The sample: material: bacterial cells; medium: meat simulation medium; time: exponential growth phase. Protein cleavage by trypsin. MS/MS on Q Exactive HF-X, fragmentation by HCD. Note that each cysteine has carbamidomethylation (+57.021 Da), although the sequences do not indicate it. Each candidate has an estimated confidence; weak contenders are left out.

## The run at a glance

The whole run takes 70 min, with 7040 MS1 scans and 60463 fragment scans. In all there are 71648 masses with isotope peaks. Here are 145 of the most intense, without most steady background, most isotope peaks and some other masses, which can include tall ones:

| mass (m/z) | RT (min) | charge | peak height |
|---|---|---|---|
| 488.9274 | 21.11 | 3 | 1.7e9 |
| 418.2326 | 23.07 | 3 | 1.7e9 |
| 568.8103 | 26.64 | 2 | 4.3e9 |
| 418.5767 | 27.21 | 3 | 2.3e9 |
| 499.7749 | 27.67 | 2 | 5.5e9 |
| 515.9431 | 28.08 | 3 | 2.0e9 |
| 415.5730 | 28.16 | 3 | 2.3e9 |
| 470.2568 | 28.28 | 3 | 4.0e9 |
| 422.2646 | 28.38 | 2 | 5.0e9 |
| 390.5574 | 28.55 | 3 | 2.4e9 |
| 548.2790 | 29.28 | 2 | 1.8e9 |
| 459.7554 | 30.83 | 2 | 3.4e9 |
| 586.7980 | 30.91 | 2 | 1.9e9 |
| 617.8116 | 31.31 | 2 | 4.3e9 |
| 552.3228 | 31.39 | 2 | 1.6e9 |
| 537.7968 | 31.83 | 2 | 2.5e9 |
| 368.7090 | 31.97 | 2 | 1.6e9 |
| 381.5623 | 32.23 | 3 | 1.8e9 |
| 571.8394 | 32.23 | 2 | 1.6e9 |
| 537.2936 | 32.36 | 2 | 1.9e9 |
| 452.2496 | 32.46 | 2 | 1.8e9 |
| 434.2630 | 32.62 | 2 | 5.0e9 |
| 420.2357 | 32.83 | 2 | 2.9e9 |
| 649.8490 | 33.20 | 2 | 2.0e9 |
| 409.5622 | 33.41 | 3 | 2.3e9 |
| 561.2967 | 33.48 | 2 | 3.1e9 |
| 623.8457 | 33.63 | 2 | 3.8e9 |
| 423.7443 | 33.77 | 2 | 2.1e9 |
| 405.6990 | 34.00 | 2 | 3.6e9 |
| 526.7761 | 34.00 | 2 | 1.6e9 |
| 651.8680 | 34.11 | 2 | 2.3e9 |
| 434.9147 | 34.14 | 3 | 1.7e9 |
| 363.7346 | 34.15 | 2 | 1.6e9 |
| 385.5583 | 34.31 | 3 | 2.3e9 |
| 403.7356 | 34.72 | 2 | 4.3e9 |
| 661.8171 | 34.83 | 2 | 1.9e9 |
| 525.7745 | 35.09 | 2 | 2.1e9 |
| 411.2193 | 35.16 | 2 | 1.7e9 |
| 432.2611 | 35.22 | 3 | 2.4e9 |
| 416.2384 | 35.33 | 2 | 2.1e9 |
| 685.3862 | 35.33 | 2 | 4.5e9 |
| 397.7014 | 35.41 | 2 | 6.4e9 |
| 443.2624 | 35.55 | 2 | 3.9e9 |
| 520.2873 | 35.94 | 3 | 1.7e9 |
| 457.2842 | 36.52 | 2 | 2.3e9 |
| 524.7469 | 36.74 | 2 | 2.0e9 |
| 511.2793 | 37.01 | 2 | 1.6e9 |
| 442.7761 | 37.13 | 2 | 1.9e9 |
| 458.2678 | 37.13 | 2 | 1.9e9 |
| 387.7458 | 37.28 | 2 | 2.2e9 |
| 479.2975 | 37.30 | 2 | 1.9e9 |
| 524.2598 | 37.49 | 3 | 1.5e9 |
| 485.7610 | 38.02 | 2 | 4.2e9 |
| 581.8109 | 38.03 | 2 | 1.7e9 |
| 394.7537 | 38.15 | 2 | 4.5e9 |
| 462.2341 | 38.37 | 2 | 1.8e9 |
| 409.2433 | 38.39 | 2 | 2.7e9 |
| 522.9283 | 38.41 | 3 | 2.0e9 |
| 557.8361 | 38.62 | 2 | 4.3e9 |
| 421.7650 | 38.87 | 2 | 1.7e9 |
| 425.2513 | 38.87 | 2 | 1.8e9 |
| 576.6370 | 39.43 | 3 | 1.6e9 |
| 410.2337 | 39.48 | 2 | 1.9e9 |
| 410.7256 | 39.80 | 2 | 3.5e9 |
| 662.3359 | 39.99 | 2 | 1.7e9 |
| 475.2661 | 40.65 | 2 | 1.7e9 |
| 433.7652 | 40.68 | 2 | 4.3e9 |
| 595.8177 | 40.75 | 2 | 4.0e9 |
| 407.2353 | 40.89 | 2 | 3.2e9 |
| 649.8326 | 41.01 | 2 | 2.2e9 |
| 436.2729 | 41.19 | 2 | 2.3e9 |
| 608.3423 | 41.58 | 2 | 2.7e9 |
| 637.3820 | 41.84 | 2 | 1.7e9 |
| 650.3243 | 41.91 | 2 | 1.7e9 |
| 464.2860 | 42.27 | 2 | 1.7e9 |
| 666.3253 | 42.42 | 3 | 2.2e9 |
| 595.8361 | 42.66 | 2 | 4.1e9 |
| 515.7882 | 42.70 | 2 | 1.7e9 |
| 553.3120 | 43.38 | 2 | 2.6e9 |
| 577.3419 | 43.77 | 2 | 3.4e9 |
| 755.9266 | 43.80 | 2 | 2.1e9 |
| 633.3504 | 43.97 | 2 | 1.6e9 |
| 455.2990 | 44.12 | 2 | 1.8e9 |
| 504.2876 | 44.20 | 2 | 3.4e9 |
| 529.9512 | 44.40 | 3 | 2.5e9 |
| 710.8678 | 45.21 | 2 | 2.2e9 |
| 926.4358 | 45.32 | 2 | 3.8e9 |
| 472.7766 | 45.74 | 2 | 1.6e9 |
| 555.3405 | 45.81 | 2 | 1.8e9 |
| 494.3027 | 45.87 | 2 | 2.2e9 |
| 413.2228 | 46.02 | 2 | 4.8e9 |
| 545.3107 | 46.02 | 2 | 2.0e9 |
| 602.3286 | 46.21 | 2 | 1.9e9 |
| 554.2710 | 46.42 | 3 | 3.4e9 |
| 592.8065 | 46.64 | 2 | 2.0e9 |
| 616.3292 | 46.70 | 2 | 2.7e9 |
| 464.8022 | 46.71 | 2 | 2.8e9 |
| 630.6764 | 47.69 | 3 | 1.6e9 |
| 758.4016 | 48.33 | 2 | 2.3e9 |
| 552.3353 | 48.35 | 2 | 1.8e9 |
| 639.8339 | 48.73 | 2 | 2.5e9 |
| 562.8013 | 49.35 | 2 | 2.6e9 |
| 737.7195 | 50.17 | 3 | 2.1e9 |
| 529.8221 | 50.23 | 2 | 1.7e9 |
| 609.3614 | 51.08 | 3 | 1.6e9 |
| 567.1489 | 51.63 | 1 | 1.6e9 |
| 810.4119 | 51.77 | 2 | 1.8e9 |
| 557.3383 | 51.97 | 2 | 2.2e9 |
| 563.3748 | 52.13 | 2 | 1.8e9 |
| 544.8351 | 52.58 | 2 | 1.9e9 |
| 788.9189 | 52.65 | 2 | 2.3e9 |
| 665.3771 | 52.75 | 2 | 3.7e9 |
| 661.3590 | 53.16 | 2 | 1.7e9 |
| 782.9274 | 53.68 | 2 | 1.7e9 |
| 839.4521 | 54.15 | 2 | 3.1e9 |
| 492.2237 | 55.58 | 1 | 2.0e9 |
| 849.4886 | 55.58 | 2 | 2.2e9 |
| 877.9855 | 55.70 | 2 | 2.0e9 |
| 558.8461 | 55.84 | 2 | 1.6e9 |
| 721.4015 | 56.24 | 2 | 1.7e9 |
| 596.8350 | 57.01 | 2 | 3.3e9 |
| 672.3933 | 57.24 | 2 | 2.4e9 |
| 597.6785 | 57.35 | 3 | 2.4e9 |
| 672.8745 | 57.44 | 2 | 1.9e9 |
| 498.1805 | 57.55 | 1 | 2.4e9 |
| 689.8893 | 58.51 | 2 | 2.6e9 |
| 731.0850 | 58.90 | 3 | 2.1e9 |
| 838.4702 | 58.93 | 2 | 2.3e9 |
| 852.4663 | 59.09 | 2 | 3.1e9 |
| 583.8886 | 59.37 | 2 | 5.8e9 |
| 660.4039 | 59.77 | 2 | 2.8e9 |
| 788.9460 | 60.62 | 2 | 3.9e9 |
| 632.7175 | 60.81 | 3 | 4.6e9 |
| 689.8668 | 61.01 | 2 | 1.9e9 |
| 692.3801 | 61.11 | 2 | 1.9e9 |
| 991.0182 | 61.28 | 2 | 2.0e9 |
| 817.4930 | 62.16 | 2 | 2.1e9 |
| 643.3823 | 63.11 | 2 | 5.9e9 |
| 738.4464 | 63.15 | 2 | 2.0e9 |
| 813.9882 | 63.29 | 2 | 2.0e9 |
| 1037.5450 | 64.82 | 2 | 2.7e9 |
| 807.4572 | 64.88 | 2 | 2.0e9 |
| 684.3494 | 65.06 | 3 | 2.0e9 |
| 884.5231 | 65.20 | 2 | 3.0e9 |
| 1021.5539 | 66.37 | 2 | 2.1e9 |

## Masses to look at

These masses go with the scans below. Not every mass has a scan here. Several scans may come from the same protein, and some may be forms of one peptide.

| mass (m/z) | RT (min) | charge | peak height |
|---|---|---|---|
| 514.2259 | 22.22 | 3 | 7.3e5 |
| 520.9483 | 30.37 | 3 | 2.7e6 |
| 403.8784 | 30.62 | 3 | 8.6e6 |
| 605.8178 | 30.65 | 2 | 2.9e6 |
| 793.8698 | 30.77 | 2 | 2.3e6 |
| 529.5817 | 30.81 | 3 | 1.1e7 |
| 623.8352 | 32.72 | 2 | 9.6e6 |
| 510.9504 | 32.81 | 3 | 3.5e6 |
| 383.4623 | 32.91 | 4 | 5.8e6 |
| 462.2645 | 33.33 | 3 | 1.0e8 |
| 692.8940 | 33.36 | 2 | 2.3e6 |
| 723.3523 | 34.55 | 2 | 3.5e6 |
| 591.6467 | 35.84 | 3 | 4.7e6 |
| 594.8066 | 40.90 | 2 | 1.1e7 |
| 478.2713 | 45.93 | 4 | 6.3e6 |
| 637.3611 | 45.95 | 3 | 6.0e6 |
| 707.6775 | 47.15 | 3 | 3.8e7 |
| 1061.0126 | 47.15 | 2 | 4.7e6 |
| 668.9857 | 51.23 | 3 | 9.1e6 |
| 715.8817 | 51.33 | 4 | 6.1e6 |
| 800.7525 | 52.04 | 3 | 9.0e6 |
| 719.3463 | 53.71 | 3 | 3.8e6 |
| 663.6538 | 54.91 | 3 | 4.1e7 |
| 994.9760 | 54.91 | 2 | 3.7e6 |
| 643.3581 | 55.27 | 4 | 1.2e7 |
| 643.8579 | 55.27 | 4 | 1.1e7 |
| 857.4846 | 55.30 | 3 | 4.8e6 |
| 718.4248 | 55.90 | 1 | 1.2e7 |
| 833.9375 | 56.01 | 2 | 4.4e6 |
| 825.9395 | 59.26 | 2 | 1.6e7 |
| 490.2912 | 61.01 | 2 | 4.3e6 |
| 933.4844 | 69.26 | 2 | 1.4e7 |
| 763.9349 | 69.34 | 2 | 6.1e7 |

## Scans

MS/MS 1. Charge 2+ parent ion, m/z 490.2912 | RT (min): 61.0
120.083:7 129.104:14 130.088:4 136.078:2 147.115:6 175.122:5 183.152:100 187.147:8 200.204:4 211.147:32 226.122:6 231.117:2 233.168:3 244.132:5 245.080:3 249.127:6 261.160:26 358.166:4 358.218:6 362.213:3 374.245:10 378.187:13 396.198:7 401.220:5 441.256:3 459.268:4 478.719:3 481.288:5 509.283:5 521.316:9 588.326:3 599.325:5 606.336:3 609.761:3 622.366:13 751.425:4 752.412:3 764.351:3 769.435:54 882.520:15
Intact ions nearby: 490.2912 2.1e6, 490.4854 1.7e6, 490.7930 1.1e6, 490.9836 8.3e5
Ions assigned: imm(F) at 120.083, y1-H2O at 129.104, y1-NH3 at 130.088, y1 at 147.115, a2 at 183.152, b2 at 211.147, int FT-H2O at 231.117, y2-NH3 at 244.132, int FT at 249.127, y2 at 261.160, b3 at 358.218, int IFT at 362.213, y3 at 374.245, int FTF-H2O at 378.187, int FTF at 396.198, b4-H2O at 441.256, b4 at 459.268, prec-H2O(2+) at 481.288, int IFTF at 509.283, y4 at 521.316, b5-H2O at 588.326, b5 at 606.336, y5 at 622.366, y6-H2O at 751.425, y6-NH3 at 752.412, y6 at 769.435, y7 at 882.520
Proposed peptide: PIFTFINK
Match confidence: firm
Close rivals: none in contention
Protein: Peptide chain release factor 3 (prfC, A0A1D2K1X5)

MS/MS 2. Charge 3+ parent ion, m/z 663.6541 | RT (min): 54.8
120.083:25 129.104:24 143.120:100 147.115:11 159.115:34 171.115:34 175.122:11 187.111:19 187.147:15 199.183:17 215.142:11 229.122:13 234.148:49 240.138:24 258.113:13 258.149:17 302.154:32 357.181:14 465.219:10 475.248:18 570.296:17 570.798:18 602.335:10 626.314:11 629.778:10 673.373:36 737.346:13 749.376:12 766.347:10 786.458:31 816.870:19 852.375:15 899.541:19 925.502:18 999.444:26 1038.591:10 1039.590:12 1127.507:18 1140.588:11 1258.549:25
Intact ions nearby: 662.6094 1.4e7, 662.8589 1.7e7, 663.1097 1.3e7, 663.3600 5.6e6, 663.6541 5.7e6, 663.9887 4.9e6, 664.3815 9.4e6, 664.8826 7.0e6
Ions assigned: imm(F) at 120.083, a2 at 143.120, int SV-CO at 159.115, b2 at 171.115, y1 at 175.122, int SV at 187.111, b3-H2O at 240.138, b3 at 258.149, y3 at 475.248, y9(2+) at 629.778, y5 at 737.346, y12(2+) at 766.347, y13(2+) at 816.870, y6 at 852.375, y7 at 999.444, y8 at 1127.507, y9 at 1258.549
Proposed peptide: GISVTSSVMQFDFDHYR
Match confidence: firm
Close rivals: none in contention
Protein: Peptide chain release factor 3 (prfC, A0A1D2K1X5)

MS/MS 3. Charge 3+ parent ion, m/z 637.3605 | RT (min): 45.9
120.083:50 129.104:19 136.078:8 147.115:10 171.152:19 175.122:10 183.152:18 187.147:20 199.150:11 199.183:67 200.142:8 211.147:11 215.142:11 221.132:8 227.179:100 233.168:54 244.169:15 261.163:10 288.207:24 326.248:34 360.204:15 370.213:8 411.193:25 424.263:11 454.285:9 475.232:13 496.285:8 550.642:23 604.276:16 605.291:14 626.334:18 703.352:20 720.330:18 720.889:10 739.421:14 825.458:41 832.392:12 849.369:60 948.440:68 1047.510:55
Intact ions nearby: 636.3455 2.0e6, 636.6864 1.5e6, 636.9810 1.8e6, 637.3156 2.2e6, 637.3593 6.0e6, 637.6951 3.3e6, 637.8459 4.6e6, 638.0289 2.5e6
Ions assigned: imm(F) at 120.083, y1-H2O at 129.104, y1 at 147.115, a2 at 233.168, b2 at 261.163, y7(2+) at 370.213, y4 at 454.285, y15(3+) at 550.642, y6 at 626.334, y7 at 739.421, y15(2+) at 825.458
Proposed peptide: FIPLTDKNELLGDHAVK
Match confidence: good
Close rivals: none in contention
Protein: Peptide chain release factor 3 (prfC, A0A1D2K1X5)
Further peaks fit a co-eluting peptide: LLVVEDDSDLR/2 at m/z 637.35, with y1 at 175.122, b2 at 227.179, y2 at 288.207, b3 at 326.248, y6 at 720.330, y7 at 849.369, y8 at 948.440, y9 at 1047.510

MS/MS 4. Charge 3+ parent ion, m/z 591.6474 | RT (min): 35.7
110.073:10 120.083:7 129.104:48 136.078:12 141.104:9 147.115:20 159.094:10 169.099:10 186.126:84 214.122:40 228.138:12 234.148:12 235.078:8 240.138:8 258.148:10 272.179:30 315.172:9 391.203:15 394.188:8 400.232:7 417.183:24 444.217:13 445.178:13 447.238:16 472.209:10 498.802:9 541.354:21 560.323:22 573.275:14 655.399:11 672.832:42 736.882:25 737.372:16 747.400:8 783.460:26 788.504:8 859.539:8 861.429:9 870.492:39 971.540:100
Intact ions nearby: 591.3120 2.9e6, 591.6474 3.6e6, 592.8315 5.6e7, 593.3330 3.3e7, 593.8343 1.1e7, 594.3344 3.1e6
Ions assigned: imm(W) at 159.094, a2 at 272.179, y7-H2O(2+) at 400.232, y4 at 447.238, y5 at 560.323, y12(2+) at 672.832, y13(2+) at 736.882
Proposed peptide: WIKPEDADEKLASNR selected as M+1
Match confidence: fair
Close rivals: none in contention
Protein: Peptide chain release factor 3 (prfC, A0A1D2K1X5), if the peptide is right

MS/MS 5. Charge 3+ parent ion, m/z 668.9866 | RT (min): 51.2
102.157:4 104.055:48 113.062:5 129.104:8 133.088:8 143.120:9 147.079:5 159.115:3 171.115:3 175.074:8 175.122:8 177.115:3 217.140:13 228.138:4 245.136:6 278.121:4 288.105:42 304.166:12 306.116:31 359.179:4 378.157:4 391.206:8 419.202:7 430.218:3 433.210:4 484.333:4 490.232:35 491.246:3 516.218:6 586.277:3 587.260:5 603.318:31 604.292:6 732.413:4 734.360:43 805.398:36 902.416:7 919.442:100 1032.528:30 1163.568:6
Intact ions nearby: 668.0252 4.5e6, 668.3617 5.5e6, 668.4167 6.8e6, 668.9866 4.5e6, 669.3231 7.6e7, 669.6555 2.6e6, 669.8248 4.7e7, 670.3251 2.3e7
Ions assigned: imm(M) at 104.055, a2 at 143.120, b2 at 171.115, y1 at 175.122
Proposed peptide: GISVTSSVM(+15.99)QFDFDHYR
Match confidence: tentative
Close rivals: none in contention
Protein: Peptide chain release factor 3 (prfC, A0A1D2K1X5), if the peptide is right

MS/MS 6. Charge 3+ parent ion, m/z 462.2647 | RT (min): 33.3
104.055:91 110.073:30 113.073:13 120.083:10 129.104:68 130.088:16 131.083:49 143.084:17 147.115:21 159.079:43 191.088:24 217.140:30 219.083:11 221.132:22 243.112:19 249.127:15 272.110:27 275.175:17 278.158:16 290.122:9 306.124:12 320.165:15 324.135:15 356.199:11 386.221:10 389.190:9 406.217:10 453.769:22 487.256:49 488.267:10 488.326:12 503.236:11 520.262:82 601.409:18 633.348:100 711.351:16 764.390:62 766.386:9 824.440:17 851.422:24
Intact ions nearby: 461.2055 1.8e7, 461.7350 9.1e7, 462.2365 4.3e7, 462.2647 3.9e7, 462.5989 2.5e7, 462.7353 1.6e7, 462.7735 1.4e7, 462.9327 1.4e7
Ions assigned: imm(H) at 110.073, imm(F) at 120.083, y1-H2O at 129.104, y1-NH3 at 130.088, y1 at 147.115, y3 at 275.175, y5 at 487.256, y7 at 711.351, y8 at 824.440
Proposed peptide: KTFAIISHPDAGK
Match confidence: good
Close rivals: none in contention
Protein: Peptide chain release factor 3 (prfC, A0A1D2K1X5)
Further peaks fit a co-eluting peptide: ASMINQMK/2 at m/z 461.73, with b2 at 159.079, y2 at 278.158, b3 at 290.122, y3 at 406.217, y4 at 520.262, y5 at 633.348, y6 at 764.390, y7 at 851.422

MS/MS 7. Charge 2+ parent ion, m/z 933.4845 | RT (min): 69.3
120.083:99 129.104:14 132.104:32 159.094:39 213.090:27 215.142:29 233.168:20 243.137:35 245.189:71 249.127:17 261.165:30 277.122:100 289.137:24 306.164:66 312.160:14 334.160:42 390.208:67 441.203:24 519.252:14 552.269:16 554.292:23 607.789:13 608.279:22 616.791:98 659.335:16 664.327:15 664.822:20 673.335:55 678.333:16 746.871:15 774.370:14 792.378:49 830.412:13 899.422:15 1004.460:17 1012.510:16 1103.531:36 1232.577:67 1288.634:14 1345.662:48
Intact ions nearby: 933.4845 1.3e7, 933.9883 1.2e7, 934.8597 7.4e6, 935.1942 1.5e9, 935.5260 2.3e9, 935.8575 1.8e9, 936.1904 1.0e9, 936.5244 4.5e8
Ions assigned: imm(F) at 120.083, y1 at 132.104, imm(W) at 159.094, int PD at 213.090, int EL-CO at 215.142, int LF-CO at 233.168, int EL at 243.137, y2 at 245.189, int FT at 249.127, int LF at 261.165, int FE at 277.122, a2 at 306.164, int PDV at 312.160, b2 at 334.160, int ELF at 390.208, int PDVE at 441.203, int ELFE at 519.252, b9(2+) at 552.269, int PDVEL at 554.292, b10-H2O(2+) at 607.789, b10-NH3(2+) at 608.279, b10(2+) at 616.791, b11-H2O(2+) at 664.327, b11-NH3(2+) at 664.822, b11(2+) at 673.335, b5 at 678.333, b12(2+) at 746.871, b6-H2O at 774.370, b6 at 792.378, b8 at 1004.460, b9 at 1103.531, b10 at 1232.577, b11 at 1345.662
Proposed peptide: WFTDKNPDVELFELI
Match confidence: firm
Close rivals: none in contention
Protein: Peptide chain release factor 3 (prfC, A0A1D2K1X5)

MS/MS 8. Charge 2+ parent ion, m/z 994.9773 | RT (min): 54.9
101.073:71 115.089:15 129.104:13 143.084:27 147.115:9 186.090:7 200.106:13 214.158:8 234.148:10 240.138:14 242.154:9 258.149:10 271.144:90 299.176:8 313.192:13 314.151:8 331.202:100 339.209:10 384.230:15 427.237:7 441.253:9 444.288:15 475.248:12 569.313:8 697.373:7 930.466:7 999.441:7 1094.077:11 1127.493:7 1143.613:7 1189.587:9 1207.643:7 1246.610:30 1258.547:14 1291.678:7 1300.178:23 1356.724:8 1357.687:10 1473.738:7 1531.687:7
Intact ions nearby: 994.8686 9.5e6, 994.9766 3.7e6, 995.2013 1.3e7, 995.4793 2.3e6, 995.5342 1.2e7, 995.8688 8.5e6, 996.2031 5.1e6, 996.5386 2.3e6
The same neutral mass as scan 2, in a different charge state and at about the same time. Recurring here: scan 2's b3, y3, y7, y8 and y9.
Ions assigned: imm(Q) at 101.073, b3-H2O at 240.138, b3 at 258.149, b4-H2O at 339.209, y3 at 475.248, y7 at 999.441, y8 at 1127.493, y9 at 1258.547, y12 at 1531.687
Proposed peptide: GISVTSSVMQFDFDHYR
Match confidence: good
Close rivals: none in contention
Protein: Peptide chain release factor 3 (prfC, A0A1D2K1X5)

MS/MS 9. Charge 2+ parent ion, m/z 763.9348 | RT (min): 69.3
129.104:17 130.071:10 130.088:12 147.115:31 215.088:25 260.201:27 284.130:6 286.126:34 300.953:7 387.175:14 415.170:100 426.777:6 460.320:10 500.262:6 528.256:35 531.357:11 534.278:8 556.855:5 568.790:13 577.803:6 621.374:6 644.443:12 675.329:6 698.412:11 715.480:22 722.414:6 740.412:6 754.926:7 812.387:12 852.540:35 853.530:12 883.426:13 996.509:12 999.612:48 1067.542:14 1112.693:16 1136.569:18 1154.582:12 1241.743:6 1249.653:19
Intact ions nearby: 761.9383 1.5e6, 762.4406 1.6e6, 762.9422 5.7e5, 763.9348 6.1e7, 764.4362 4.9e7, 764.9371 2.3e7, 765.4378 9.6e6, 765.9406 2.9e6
Ions assigned: nothing assigned
Proposed peptide: no peptide assigned

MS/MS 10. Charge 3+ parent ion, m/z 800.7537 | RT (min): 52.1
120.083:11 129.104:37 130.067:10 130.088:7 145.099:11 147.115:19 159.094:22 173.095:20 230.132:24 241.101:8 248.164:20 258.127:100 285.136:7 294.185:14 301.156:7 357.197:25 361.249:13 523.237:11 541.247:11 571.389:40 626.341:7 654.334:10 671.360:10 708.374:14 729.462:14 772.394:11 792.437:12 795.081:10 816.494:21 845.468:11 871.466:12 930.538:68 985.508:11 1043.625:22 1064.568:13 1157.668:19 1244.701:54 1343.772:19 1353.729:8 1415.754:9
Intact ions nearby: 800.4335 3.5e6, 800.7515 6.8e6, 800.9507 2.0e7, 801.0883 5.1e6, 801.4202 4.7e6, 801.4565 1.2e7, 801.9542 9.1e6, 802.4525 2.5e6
Ions assigned: imm(F) at 120.083, y1-H2O at 129.104, y1-NH3 at 130.088, y1 at 147.115, y2 at 294.185, y12(2+) at 708.374, b7 at 772.394, prec-NH3(3+) at 795.081, y7 at 845.468, b8 at 871.466, b9 at 985.508
Proposed peptide: KTEEGNLVNPTDEKFSGFIFK
Match confidence: good
Close rivals: none in contention
Protein: Peptide chain release factor 3 (prfC, A0A1D2K1X5)
Further peaks fit a co-eluting peptide: WAVSNINSGTPLLTK/2 at m/z 800.95, with y2 at 248.164, b2 at 258.127, b3 at 357.197, y3 at 361.249, y5 at 571.389, b6 at 671.360, y7 at 729.462, y8 at 816.494, y9 at 930.538, y10 at 1043.625, y11 at 1157.668, y12 at 1244.701, y13 at 1343.772, b13 at 1353.729

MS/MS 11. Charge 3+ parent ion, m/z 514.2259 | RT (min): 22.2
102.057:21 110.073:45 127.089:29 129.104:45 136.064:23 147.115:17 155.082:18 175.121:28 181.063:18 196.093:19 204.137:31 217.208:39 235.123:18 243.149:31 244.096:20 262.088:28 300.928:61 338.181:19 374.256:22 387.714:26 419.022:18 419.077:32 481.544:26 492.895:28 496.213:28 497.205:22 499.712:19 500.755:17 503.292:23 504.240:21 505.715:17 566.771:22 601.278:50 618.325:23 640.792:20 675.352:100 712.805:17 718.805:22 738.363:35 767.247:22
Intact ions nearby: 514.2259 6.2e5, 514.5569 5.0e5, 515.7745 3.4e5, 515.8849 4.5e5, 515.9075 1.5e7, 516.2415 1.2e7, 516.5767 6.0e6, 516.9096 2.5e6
Ions assigned: imm(E) at 102.057, y1 at 175.121, y4-H2O(2+) at 243.149, b2 at 262.088, y6(2+) at 338.181, y3 at 374.256, y7(2+) at 387.714, y4 at 503.292, y10(2+) at 566.771, y5 at 618.325, y6 at 675.352, b6 at 767.247
Proposed peptide: NM(+15.99)M(+15.99)NEDVGDEAKR
Match confidence: firm
Close rivals: none in contention
Protein: Alpha/beta hydrolase (CNY62_08615, A0A1D2LXF3)

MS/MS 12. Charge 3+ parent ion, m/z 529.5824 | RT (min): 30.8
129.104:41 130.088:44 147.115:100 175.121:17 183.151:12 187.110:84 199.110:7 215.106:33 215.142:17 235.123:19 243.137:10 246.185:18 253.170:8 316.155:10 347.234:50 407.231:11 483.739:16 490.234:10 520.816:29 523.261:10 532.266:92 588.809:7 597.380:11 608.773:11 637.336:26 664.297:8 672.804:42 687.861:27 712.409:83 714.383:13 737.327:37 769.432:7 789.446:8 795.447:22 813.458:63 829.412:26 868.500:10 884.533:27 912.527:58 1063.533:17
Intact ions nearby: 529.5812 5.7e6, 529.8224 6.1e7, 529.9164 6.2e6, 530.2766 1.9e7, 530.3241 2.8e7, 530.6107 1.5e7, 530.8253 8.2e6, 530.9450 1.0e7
Ions assigned: y1 at 175.121, a2 at 215.142, b2 at 243.137, y4 at 490.234, y9(2+) at 608.773, y10-NH3(2+) at 664.297, y10(2+) at 672.804, y11(2+) at 737.327
Proposed peptide: IEQYRYEDEADR
Match confidence: good
Close rivals: none in contention
Protein: Peptide chain release factor 3 (prfC, A0A1D2K1X5)

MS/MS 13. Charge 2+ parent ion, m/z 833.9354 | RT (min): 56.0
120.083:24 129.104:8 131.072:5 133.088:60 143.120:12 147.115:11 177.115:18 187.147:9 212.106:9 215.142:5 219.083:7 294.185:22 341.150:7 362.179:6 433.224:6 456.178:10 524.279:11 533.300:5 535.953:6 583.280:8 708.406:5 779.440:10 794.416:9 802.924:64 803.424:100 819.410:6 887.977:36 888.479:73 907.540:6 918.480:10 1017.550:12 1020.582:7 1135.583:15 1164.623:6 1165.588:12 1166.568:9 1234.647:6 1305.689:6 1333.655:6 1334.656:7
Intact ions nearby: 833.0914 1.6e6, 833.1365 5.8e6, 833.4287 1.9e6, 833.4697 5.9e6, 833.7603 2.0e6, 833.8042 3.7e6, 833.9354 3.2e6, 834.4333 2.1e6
Ions assigned: y1-H2O at 129.104, y1 at 147.115, a2 at 187.147, b2 at 215.142, b3 at 362.179, y5 at 533.300, y11 at 1135.583, y12 at 1234.647, y13 at 1305.689
Proposed peptide: TLM(+15.99)AVDSAVMVIDSAK
Match confidence: good
Close rivals: none in contention
Protein: Peptide chain release factor 3 (prfC, A0A1D2K1X5)
Further peaks fit a co-eluting peptide: TADRFDIVVFPAPDNESAEYIK/3 at m/z 833.09, with b7 at 819.410, b8 at 918.480, b9 at 1017.550, b10 at 1164.623

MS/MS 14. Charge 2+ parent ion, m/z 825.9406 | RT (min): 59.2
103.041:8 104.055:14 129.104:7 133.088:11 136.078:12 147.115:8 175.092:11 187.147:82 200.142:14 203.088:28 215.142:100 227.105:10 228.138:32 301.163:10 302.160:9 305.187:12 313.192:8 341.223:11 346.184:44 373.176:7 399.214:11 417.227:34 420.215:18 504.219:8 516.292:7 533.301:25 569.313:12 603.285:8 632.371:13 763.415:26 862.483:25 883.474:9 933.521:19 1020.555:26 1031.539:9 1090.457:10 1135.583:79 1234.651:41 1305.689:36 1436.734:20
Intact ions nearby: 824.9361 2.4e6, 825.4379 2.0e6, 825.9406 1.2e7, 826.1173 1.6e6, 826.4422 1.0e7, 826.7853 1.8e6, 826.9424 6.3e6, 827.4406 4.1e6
Relative to scan 13, this peptide measures about 15.99 Da lighter. The peaks in common include that scan's b2, y1, y5, y11, y12 and y13. Shifted by that mass: scan 13's b3 to 346.184.
Ions assigned: imm(M) at 104.055, y1-H2O at 129.104, y1 at 147.115, int MA-CO at 175.092, a2 at 187.147, y2-H2O at 200.142, int MA at 203.088, b2 at 215.142, int MAV at 302.160, y3 at 305.187, b3 at 346.184, int AVDS at 373.176, b4-H2O at 399.214, b4 at 417.227, y4 at 420.215, b5 at 516.292, y5 at 533.301, y6 at 632.371, y7 at 763.415, y8 at 862.483, y9 at 933.521, y10 at 1020.555, y11 at 1135.583, y12 at 1234.651, y13 at 1305.689, y14 at 1436.734
Proposed peptide: TLMAVDSAVMVIDSAK
Match confidence: firm
Close rivals: none in contention
Protein: Peptide chain release factor 3 (prfC, A0A1D2K1X5)

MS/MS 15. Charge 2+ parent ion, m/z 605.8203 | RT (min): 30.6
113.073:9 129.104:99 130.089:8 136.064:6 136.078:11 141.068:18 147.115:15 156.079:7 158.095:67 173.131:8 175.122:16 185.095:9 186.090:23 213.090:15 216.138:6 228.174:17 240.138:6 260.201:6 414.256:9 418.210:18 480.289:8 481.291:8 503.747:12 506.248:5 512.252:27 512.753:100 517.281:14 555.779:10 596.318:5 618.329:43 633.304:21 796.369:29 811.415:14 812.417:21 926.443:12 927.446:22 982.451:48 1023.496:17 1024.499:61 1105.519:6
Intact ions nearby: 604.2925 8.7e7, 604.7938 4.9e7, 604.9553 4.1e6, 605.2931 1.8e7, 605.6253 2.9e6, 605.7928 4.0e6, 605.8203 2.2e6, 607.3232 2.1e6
Ions assigned: imm(Y) at 136.078, y1-NH3 at 158.095, y1 at 175.122, b2 at 228.174, b3 at 414.256, y9(2+) at 555.779, y6 at 633.304, y7 at 796.369, y8 at 982.451
Proposed peptide: VKWYGSGQER selected as M+1
Match confidence: good
Close rivals: none in contention
Protein: Bacteriocin immunity protein (CNY62_01410, A0A291BVE8)

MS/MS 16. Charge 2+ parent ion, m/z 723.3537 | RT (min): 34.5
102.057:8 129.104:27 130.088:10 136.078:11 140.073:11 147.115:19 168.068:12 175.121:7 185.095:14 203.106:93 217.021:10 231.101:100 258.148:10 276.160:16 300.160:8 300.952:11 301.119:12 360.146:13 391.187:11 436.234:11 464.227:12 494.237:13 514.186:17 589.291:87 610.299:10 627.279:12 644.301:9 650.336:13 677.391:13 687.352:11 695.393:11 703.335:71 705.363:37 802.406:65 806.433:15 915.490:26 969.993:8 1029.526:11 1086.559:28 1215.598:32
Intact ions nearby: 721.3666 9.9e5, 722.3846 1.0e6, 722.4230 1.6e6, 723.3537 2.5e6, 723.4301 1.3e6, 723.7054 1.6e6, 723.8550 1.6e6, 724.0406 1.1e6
Ions assigned: imm(E) at 102.057, y1-H2O at 129.104, y1-NH3 at 130.088, y1 at 147.115, a2 at 203.106, b2 at 231.101, y2-H2O at 258.148, y2 at 276.160, int EGN at 301.119, b3 at 360.146, y3 at 391.187, b5-NH3 at 514.186, y5 at 589.291, b6 at 644.301, y6 at 703.335, y7 at 802.406, y8 at 915.490, y10 at 1086.559, y11 at 1215.598
Proposed peptide: TEEGNLVNPTDEK
Match confidence: firm
Close rivals: none in contention
Protein: Peptide chain release factor 3 (prfC, A0A1D2K1X5)

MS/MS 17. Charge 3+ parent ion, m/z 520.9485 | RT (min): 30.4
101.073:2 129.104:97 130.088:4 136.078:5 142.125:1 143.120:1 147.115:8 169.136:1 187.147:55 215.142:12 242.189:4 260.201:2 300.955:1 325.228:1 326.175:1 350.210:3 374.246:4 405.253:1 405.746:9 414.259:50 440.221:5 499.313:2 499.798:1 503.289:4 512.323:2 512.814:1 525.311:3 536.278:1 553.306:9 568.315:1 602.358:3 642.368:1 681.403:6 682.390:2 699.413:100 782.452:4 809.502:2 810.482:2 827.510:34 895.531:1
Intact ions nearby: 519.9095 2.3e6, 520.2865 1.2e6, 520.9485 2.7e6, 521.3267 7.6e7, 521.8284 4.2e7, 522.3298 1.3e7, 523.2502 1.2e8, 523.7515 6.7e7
Ions assigned: y1-NH3 at 130.088, imm(Y) at 136.078, y1 at 147.115, y7(2+) at 405.746, y7 at 810.482
Proposed peptide: YNGEVSTIVHKGEK
Match confidence: tentative
Close rivals: none in contention
Protein: Peptidyl-tRNA hydrolase (pth, A0A1D2L0H7), if the peptide is right

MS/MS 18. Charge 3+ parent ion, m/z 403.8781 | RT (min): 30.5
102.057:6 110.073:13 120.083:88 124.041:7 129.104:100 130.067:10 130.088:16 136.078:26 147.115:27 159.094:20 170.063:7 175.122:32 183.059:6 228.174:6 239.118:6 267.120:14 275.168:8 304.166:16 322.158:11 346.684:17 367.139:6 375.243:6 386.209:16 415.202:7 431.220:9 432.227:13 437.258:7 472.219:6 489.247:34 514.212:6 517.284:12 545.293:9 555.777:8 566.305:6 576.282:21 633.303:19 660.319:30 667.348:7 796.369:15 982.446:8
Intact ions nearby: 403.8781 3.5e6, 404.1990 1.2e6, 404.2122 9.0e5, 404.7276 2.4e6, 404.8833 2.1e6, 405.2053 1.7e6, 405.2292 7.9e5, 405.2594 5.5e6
Ions assigned: imm(E) at 102.057, imm(Y) at 136.078, imm(W) at 159.094, y1 at 175.122, b2 at 228.174, y2 at 304.166, y3-NH3 at 415.202, y3 at 432.227, y4-NH3 at 472.219, y4 at 489.247, y9(2+) at 555.777, y5 at 576.282, y6 at 633.303, y7 at 796.369, y8 at 982.446
Proposed peptide: VKWYGSGQER
Match confidence: firm
Close rivals: none in contention
Protein: Bacteriocin immunity protein (CNY62_01410, A0A291BVE8)

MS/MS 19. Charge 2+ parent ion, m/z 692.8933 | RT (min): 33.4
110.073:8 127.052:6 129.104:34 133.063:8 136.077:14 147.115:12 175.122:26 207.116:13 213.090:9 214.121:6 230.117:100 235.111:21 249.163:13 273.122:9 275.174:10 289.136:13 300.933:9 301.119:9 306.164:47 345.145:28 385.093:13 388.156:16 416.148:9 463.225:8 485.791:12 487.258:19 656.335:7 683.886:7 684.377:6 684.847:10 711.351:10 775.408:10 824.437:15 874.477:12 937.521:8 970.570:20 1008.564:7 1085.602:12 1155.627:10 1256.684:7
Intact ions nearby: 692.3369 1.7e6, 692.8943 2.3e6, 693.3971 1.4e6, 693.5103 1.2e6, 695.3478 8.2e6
The same neutral mass as scan 6, at another charge and at about the same time. Recurring here: that scan's y1, y3, y5, y7 and y8.
Ions assigned: imm(H) at 110.073, y1-H2O at 129.104, y1 at 147.115, y3 at 275.174, y5 at 487.258, prec-H2O(2+) at 683.886, prec-NH3(2+) at 684.377, y7 at 711.351, y8 at 824.437, y9 at 937.521, y10 at 1008.564, y11 at 1155.627, y12 at 1256.684
Proposed peptide: KTFAIISHPDAGK
Match confidence: firm
Close rivals: none in contention
Protein: Peptide chain release factor 3 (prfC, A0A1D2K1X5)

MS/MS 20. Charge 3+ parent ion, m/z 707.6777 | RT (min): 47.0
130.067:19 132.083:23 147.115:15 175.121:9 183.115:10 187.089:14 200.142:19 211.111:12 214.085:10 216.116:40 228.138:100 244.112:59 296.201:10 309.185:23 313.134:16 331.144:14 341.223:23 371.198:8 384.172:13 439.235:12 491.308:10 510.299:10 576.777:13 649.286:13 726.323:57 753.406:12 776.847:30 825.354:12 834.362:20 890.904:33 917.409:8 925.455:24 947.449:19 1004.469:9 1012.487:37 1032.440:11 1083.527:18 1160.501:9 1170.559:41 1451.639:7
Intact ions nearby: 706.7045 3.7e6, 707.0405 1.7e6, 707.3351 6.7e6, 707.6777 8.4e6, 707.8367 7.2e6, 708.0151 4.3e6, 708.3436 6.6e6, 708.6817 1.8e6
Ions assigned: y1 at 175.121, a2 at 200.142, b2-NH3 at 211.111, b2 at 228.138, b3 at 341.223, y3 at 439.235, y10(2+) at 649.286, y12(2+) at 726.323, y13(2+) at 776.847, y14-H2O(2+) at 825.354, y14(2+) at 834.362, y15(2+) at 890.904, y7 at 917.409, y16(2+) at 947.449, y17(2+) at 1004.469, y8 at 1032.440, y9 at 1160.501, y12 at 1451.639
Proposed peptide: INILDTPGHQDFSEDTYR
Match confidence: firm
Close rivals: none in contention
Protein: Peptide chain release factor 3 (prfC, A0A1D2K1X5)
Further peaks fit a co-eluting peptide: GWSASGDGWTYVK/2 at m/z 707.33, with y1 at 147.115, b2 at 244.112, b3 at 331.144, y4 at 510.299, y6 at 753.406, y8 at 925.455, y9 at 1012.487, y10 at 1083.527, y11 at 1170.559

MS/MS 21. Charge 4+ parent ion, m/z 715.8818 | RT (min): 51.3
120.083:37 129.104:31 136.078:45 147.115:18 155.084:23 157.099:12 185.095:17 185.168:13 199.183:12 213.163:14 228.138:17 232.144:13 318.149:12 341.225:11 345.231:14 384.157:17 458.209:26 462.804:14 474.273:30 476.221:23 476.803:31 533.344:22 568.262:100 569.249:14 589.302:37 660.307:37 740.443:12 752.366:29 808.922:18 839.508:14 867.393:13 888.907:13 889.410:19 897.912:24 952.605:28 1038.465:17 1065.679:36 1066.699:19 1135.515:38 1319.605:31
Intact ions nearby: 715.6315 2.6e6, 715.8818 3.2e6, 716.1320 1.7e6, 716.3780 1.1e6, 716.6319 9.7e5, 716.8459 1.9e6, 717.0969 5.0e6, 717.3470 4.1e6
Ions assigned: imm(Y) at 136.078, int PG at 155.084, int PS-CO at 157.099, int PS at 185.095, int IV-CO at 185.168, int IV at 213.163, y2 at 232.144, int PGY at 318.149, y3 at 345.231, int PGND at 384.157, y4 at 474.273, int PGYGT at 476.221, b9(2+) at 476.803, b10(2+) at 533.344, y10(2+) at 568.262, y5 at 589.302, y12(2+) at 660.307, b7 at 740.443, y6 at 752.366, b8 at 839.508, y7 at 867.393, y17-H2O(2+) at 888.907, y17-H2O(2+) iso1 at 889.410, y17(2+) at 897.912, b9 at 952.605, y9 at 1038.465, b10 at 1065.679, y10 at 1135.515, y12 at 1319.605
Proposed peptide: GKDKPTIVLLPGYGTPSPGNDYDELGR selected as M+1
Match confidence: firm
Close rivals: none in contention
Protein: Alpha/beta hydrolase (CNY62_08615, A0A1D2LXF3)

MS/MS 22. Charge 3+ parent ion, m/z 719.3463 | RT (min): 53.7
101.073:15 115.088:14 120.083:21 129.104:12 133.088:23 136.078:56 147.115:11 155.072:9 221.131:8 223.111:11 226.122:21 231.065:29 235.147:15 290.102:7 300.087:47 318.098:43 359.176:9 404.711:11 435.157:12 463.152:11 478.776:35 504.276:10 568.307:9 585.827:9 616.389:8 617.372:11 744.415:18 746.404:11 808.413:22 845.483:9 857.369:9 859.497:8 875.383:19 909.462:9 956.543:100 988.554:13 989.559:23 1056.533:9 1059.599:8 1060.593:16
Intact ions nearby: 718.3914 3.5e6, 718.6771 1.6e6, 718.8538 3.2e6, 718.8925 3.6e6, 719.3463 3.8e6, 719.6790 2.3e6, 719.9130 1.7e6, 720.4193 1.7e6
Ions assigned: imm(Q) at 101.073, imm(F) at 120.083, y6(2+) at 404.711, y6-CH4SO at 744.415, y6 at 808.413, b7-H2O at 857.369, b7 at 875.383, y7 at 909.462, y8 at 1056.533
Proposed peptide: NLHFESM(+15.99)PQFTPELFM(+15.99)R
Match confidence: good
Close rivals: none in contention
Protein: Peptide chain release factor 3 (prfC, A0A1D2K1X5)
Further peaks fit a co-eluting peptide: DDSYPLEIDLEK/2 at m/z 718.85, with y1 at 147.115, b2 at 231.065, b3 at 318.098, y4 at 504.276, y6 at 746.404, y8 at 956.543

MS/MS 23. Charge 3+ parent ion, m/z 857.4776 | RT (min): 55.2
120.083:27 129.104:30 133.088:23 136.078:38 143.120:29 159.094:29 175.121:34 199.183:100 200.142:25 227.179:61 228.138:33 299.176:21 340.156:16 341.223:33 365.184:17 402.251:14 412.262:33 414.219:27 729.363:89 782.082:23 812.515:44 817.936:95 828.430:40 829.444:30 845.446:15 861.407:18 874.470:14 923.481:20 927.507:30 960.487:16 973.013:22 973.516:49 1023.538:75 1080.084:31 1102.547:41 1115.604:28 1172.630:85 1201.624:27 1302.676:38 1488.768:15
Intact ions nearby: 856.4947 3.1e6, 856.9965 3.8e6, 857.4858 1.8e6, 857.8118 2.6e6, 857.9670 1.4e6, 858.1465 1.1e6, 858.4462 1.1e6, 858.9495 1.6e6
Ions assigned: imm(F) at 120.083, imm(Y) at 136.078, y1 at 175.121, a2 at 199.183, b2 at 227.179, int INA at 299.176, b3 at 341.223, b4 at 412.262, y20(3+) at 782.082, y15(2+) at 923.481, y16(2+) at 973.013, y16(2+) iso1 at 973.516, y17(2+) at 1023.538, y18(2+) at 1080.084, y19(2+) at 1115.604, y20(2+) at 1172.630
Proposed peptide: IINALTVENHRPLVSIFEEGYR
Match confidence: good
Close rivals: none in contention
Protein: Bacteriocin immunity protein (CNY62_01410, A0A291BVE8)

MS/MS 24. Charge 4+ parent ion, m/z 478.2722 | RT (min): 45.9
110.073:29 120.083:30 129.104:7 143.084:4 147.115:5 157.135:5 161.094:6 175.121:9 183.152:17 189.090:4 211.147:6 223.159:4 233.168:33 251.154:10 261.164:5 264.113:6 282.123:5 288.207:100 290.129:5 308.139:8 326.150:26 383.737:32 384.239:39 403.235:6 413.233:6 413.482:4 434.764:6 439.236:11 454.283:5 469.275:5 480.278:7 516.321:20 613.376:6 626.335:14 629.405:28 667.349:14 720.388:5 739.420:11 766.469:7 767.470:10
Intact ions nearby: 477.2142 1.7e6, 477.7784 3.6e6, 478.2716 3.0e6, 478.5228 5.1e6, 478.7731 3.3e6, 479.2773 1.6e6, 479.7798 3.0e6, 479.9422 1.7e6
Same neutral mass as scan 3, at another charge and at about the same time. The peaks in common include that scan's b2, y1, y4, y6 and y7.
Ions assigned: imm(H) at 110.073, imm(F) at 120.083, y1-H2O at 129.104, y1 at 147.115, a2 at 233.168, b2 at 261.164, y15(4+) at 413.233, y15(4+) iso1 at 413.482, y4 at 454.283, y6 at 626.335, y13(2+) at 720.388, y7 at 739.420
Proposed peptide: FIPLTDKNELLGDHAVK
Match confidence: good
Close rivals: none in contention
Protein: Peptide chain release factor 3 (prfC, A0A1D2K1X5)

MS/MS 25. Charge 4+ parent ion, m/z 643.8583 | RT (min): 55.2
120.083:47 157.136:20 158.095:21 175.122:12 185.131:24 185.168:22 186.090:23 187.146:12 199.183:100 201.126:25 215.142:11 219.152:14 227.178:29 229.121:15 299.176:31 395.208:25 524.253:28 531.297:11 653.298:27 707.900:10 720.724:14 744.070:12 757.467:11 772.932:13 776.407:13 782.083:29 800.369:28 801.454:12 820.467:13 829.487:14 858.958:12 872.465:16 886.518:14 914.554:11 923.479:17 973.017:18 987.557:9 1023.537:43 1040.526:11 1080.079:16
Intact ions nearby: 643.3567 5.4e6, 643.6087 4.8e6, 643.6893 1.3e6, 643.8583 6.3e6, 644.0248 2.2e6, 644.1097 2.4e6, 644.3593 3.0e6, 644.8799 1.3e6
Ions assigned: imm(F) at 120.083, int AL-CO at 157.136, y1-NH3 at 158.095, y1 at 175.122, int AL at 185.131, int NA at 186.090, int LT-CO at 187.146, a2 at 199.183, int TV at 201.126, int LT at 215.142, b2 at 227.178, int VE at 229.121, int INA at 299.176, y3 at 395.208, y4 at 524.253, y5 at 653.298, y19(3+) at 744.070, y20(3+) at 782.083, y6 at 800.369, b15(2+) at 829.487, y14(2+) at 858.958, y15(2+) at 923.479, y16(2+) at 973.017, y17(2+) at 1023.537, y18(2+) at 1080.079
Proposed peptide: IINALTVENHRPLVSIFEEGYR selected as M+2
Match confidence: good
Close rivals: IIN(+0.98)ALTVENHRPLVSIFEEGYR selected as M+1 (speculative)
Deamidation and a 13C precursor both add about 1 Da.
Protein: Bacteriocin immunity protein (CNY62_01410, A0A291BVE8)

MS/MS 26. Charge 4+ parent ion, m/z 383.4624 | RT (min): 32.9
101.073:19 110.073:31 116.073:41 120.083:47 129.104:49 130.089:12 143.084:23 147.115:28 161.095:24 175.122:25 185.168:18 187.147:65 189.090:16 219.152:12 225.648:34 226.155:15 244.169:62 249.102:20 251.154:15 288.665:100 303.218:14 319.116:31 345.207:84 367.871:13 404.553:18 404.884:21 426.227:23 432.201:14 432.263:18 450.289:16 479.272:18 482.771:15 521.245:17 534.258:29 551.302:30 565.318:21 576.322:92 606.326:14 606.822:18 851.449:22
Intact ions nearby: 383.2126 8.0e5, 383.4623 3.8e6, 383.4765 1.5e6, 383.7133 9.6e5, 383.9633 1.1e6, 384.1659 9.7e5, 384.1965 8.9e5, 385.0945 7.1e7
Ions assigned: imm(Q) at 101.073, imm(H) at 110.073, imm(F) at 120.083, a2 at 161.095, y1 at 175.122, b2 at 189.090, y3(2+) at 225.648, y2 at 303.218, y9(3+) at 367.871, y7(2+) at 426.227, y3 at 450.289, y8(2+) at 482.771, y9(2+) at 551.302, y4 at 565.318, y10-H2O(2+) at 606.326, y10-NH3(2+) at 606.822, y7 at 851.449
Proposed peptide: STIQHLGTQDFKR
Match confidence: firm
Close rivals: none in contention
Protein: Peptidyl-tRNA hydrolase (pth, A0A1D2L0H7)

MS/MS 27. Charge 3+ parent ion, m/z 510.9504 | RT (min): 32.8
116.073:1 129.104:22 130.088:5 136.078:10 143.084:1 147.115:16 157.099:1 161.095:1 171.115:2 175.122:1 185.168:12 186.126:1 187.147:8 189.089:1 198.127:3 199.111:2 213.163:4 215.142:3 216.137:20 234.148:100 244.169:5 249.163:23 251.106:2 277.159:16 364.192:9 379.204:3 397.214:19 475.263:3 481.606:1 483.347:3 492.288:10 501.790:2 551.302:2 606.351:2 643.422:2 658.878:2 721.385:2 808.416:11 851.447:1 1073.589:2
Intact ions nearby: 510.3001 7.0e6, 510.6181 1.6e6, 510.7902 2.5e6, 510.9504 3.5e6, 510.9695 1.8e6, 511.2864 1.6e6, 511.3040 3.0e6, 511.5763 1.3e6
Ions assigned: y1-H2O at 129.104, y1-NH3 at 130.088, y1 at 147.115, b3(2+) at 157.099, y2-H2O at 186.126, b2-H2O at 198.127, b2-NH3 at 199.111, b2 at 216.137, y5-H2O(2+) at 249.163, y6 at 643.422
Proposed peptide: KSPM(+15.99)SPWGKPTLGK selected as M+1
Match confidence: fair
Close rivals: none in contention
Protein: Large ribosomal subunit protein uL2 (rplB, A0A1D2JV97), if the peptide is right

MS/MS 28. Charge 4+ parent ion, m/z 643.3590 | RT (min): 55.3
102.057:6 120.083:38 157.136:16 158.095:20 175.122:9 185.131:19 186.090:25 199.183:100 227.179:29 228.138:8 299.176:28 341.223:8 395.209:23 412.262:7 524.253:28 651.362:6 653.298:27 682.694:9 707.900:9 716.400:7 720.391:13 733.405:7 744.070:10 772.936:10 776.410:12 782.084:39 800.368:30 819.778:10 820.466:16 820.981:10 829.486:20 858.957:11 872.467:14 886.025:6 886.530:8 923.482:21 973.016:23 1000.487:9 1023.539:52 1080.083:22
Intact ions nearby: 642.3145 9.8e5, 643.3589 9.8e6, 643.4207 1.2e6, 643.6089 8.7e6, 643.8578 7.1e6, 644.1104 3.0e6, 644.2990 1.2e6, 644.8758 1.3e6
The same neutral mass as scan 23, in a different charge state and at about the same time. The peaks in common include scan 23's b3, b4, y1, y15(2+), y16(2+), y17(2+), y18(2+) and y20(3+).
Ions assigned: imm(E) at 102.057, imm(F) at 120.083, int AL-CO at 157.136, y1-NH3 at 158.095, y1 at 175.122, int AL at 185.131, int NA at 186.090, a2 at 199.183, b2 at 227.179, int IN at 228.138, int INA at 299.176, b3 at 341.223, y3 at 395.209, b4 at 412.262, y4 at 524.253, y5 at 653.298, y17(3+) at 682.694, y18(3+) at 720.391, y12(2+) at 733.405, y19(3+) at 744.070, y20(3+) at 782.084, y6 at 800.368, y21(3+) at 819.778, b15(2+) at 829.486, y14(2+) at 858.957, b16(2+) at 886.025, b16(2+) iso1 at 886.530, y15(2+) at 923.482, y16(2+) at 973.016, y8 at 1000.487, y17(2+) at 1023.539, y18(2+) at 1080.083
Proposed peptide: IINALTVENHRPLVSIFEEGYR
Match confidence: firm
Close rivals: none in contention
Protein: Bacteriocin immunity protein (CNY62_01410, A0A291BVE8)

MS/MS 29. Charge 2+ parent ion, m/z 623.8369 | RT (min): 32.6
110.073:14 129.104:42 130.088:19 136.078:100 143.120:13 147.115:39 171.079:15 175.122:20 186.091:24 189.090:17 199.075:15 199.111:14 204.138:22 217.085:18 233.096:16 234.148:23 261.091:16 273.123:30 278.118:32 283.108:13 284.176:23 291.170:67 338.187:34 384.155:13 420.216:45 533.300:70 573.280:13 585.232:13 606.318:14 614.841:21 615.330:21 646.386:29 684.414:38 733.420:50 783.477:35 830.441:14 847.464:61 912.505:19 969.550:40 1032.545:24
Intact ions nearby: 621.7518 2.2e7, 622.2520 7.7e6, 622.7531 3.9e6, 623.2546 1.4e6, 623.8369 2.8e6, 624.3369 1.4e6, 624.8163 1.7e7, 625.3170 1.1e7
Ions assigned: imm(H) at 110.073, y1-H2O at 129.104, y1-NH3 at 130.088, imm(Y) at 136.078, y1 at 147.115, b2-NH3 at 261.091, b2 at 278.118, y2 at 284.176, y10-H2O(2+) at 533.300, y6 at 684.414, y7 at 783.477, y9 at 969.550
Proposed peptide: YNGEVSTIVHK
Match confidence: firm
Close rivals: none in contention
Protein: Peptidyl-tRNA hydrolase (pth, A0A1D2L0H7)
Further peaks fit a co-eluting peptide: ESGQNSILESGK/2 at m/z 624.82, with y2 at 204.138, b2 at 217.085, y3 at 291.170, y4 at 420.216, y6 at 646.386, y7 at 733.420, y8 at 847.464, y10 at 1032.545

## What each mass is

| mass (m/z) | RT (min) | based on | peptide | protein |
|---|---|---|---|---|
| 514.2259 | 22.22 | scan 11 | NM(+15.99)M(+15.99)NEDVGDEAKR | Alpha/beta hydrolase (A0A1D2LXF3) |
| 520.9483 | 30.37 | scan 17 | YNGEVSTIVHKGEK (uncertain) | pth, if the peptide is right |
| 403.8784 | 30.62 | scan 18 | VKWYGSGQER | Bacteriocin immunity protein (A0A291BVE8) |
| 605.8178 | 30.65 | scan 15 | VKWYGSGQER selected as M+1 | Bacteriocin immunity protein (A0A291BVE8) |
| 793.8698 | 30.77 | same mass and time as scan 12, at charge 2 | IEQYRYEDEADR | prfC |
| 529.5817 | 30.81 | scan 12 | IEQYRYEDEADR | prfC |
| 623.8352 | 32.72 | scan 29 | YNGEVSTIVHK | pth |
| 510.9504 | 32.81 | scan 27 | KSPM(+15.99)SPWGKPTLGK selected as M+1 (uncertain) | rplB, if the peptide is right |
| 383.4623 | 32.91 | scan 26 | STIQHLGTQDFKR | pth |
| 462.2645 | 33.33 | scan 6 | KTFAIISHPDAGK | prfC |
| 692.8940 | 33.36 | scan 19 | KTFAIISHPDAGK | prfC |
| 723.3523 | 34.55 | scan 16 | TEEGNLVNPTDEK | prfC |
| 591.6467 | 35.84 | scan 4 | WIKPEDADEKLASNR selected as M+1 (uncertain) | prfC, if the peptide is right |
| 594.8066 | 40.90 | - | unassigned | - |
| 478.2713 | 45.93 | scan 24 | FIPLTDKNELLGDHAVK | prfC |
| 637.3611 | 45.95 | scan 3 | FIPLTDKNELLGDHAVK | prfC |
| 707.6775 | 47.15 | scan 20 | INILDTPGHQDFSEDTYR | prfC |
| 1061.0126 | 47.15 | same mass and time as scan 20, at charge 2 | INILDTPGHQDFSEDTYR | prfC |
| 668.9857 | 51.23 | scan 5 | GISVTSSVM(+15.99)QFDFDHYR (uncertain) | prfC, if the peptide is right |
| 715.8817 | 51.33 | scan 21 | GKDKPTIVLLPGYGTPSPGNDYDELGR selected as M+1 | Alpha/beta hydrolase (A0A1D2LXF3) |
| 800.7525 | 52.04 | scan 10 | KTEEGNLVNPTDEKFSGFIFK | prfC |
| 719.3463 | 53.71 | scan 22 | NLHFESM(+15.99)PQFTPELFM(+15.99)R | prfC |
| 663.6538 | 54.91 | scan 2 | GISVTSSVMQFDFDHYR | prfC |
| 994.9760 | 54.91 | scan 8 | GISVTSSVMQFDFDHYR | prfC |
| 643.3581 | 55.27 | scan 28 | IINALTVENHRPLVSIFEEGYR | Bacteriocin immunity protein (A0A291BVE8) |
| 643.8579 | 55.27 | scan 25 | IINALTVENHRPLVSIFEEGYR selected as M+2 | Bacteriocin immunity protein (A0A291BVE8) |
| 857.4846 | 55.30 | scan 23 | IINALTVENHRPLVSIFEEGYR | Bacteriocin immunity protein (A0A291BVE8) |
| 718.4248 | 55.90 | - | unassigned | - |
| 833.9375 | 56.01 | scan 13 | TLM(+15.99)AVDSAVMVIDSAK | prfC |
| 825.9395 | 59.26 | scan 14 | TLMAVDSAVMVIDSAK | prfC |
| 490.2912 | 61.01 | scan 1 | PIFTFINK | prfC |
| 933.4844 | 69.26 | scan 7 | WFTDKNPDVELFELI | prfC |
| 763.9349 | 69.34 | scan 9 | unassigned | - |

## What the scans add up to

- Scans 1, 2, 3, 6, 7, 8, 10, 12, 13, 14, 16, 19, 20, 22 and 24: 11 peptides of Peptide chain release factor 3 (prfC, A0A1D2K1X5). These scans cover residues 13-25, 66-116, 135-142, 189-217, 281-301, 384-400 and 510-524 of its 524 residues. Scans 4 and 5 may belong here too.
- Scans 11 and 21: 2 peptides of Alpha/beta hydrolase (CNY62_08615, A0A1D2LXF3). These scans cover residues 68-94 and 228-240 of its 322 residues.
- Scans 15, 18, 23, 25 and 28: 2 peptides of Bacteriocin immunity protein (CNY62_01410, A0A291BVE8). These scans cover residues 11-20 and 31-52 of its 104 residues.
- Scans 26 and 29: 2 peptides of Peptidyl-tRNA hydrolase (pth, A0A1D2L0H7). These scans cover residues 42-52 and 116-128 of its 188 residues. Scan 17 may belong here too.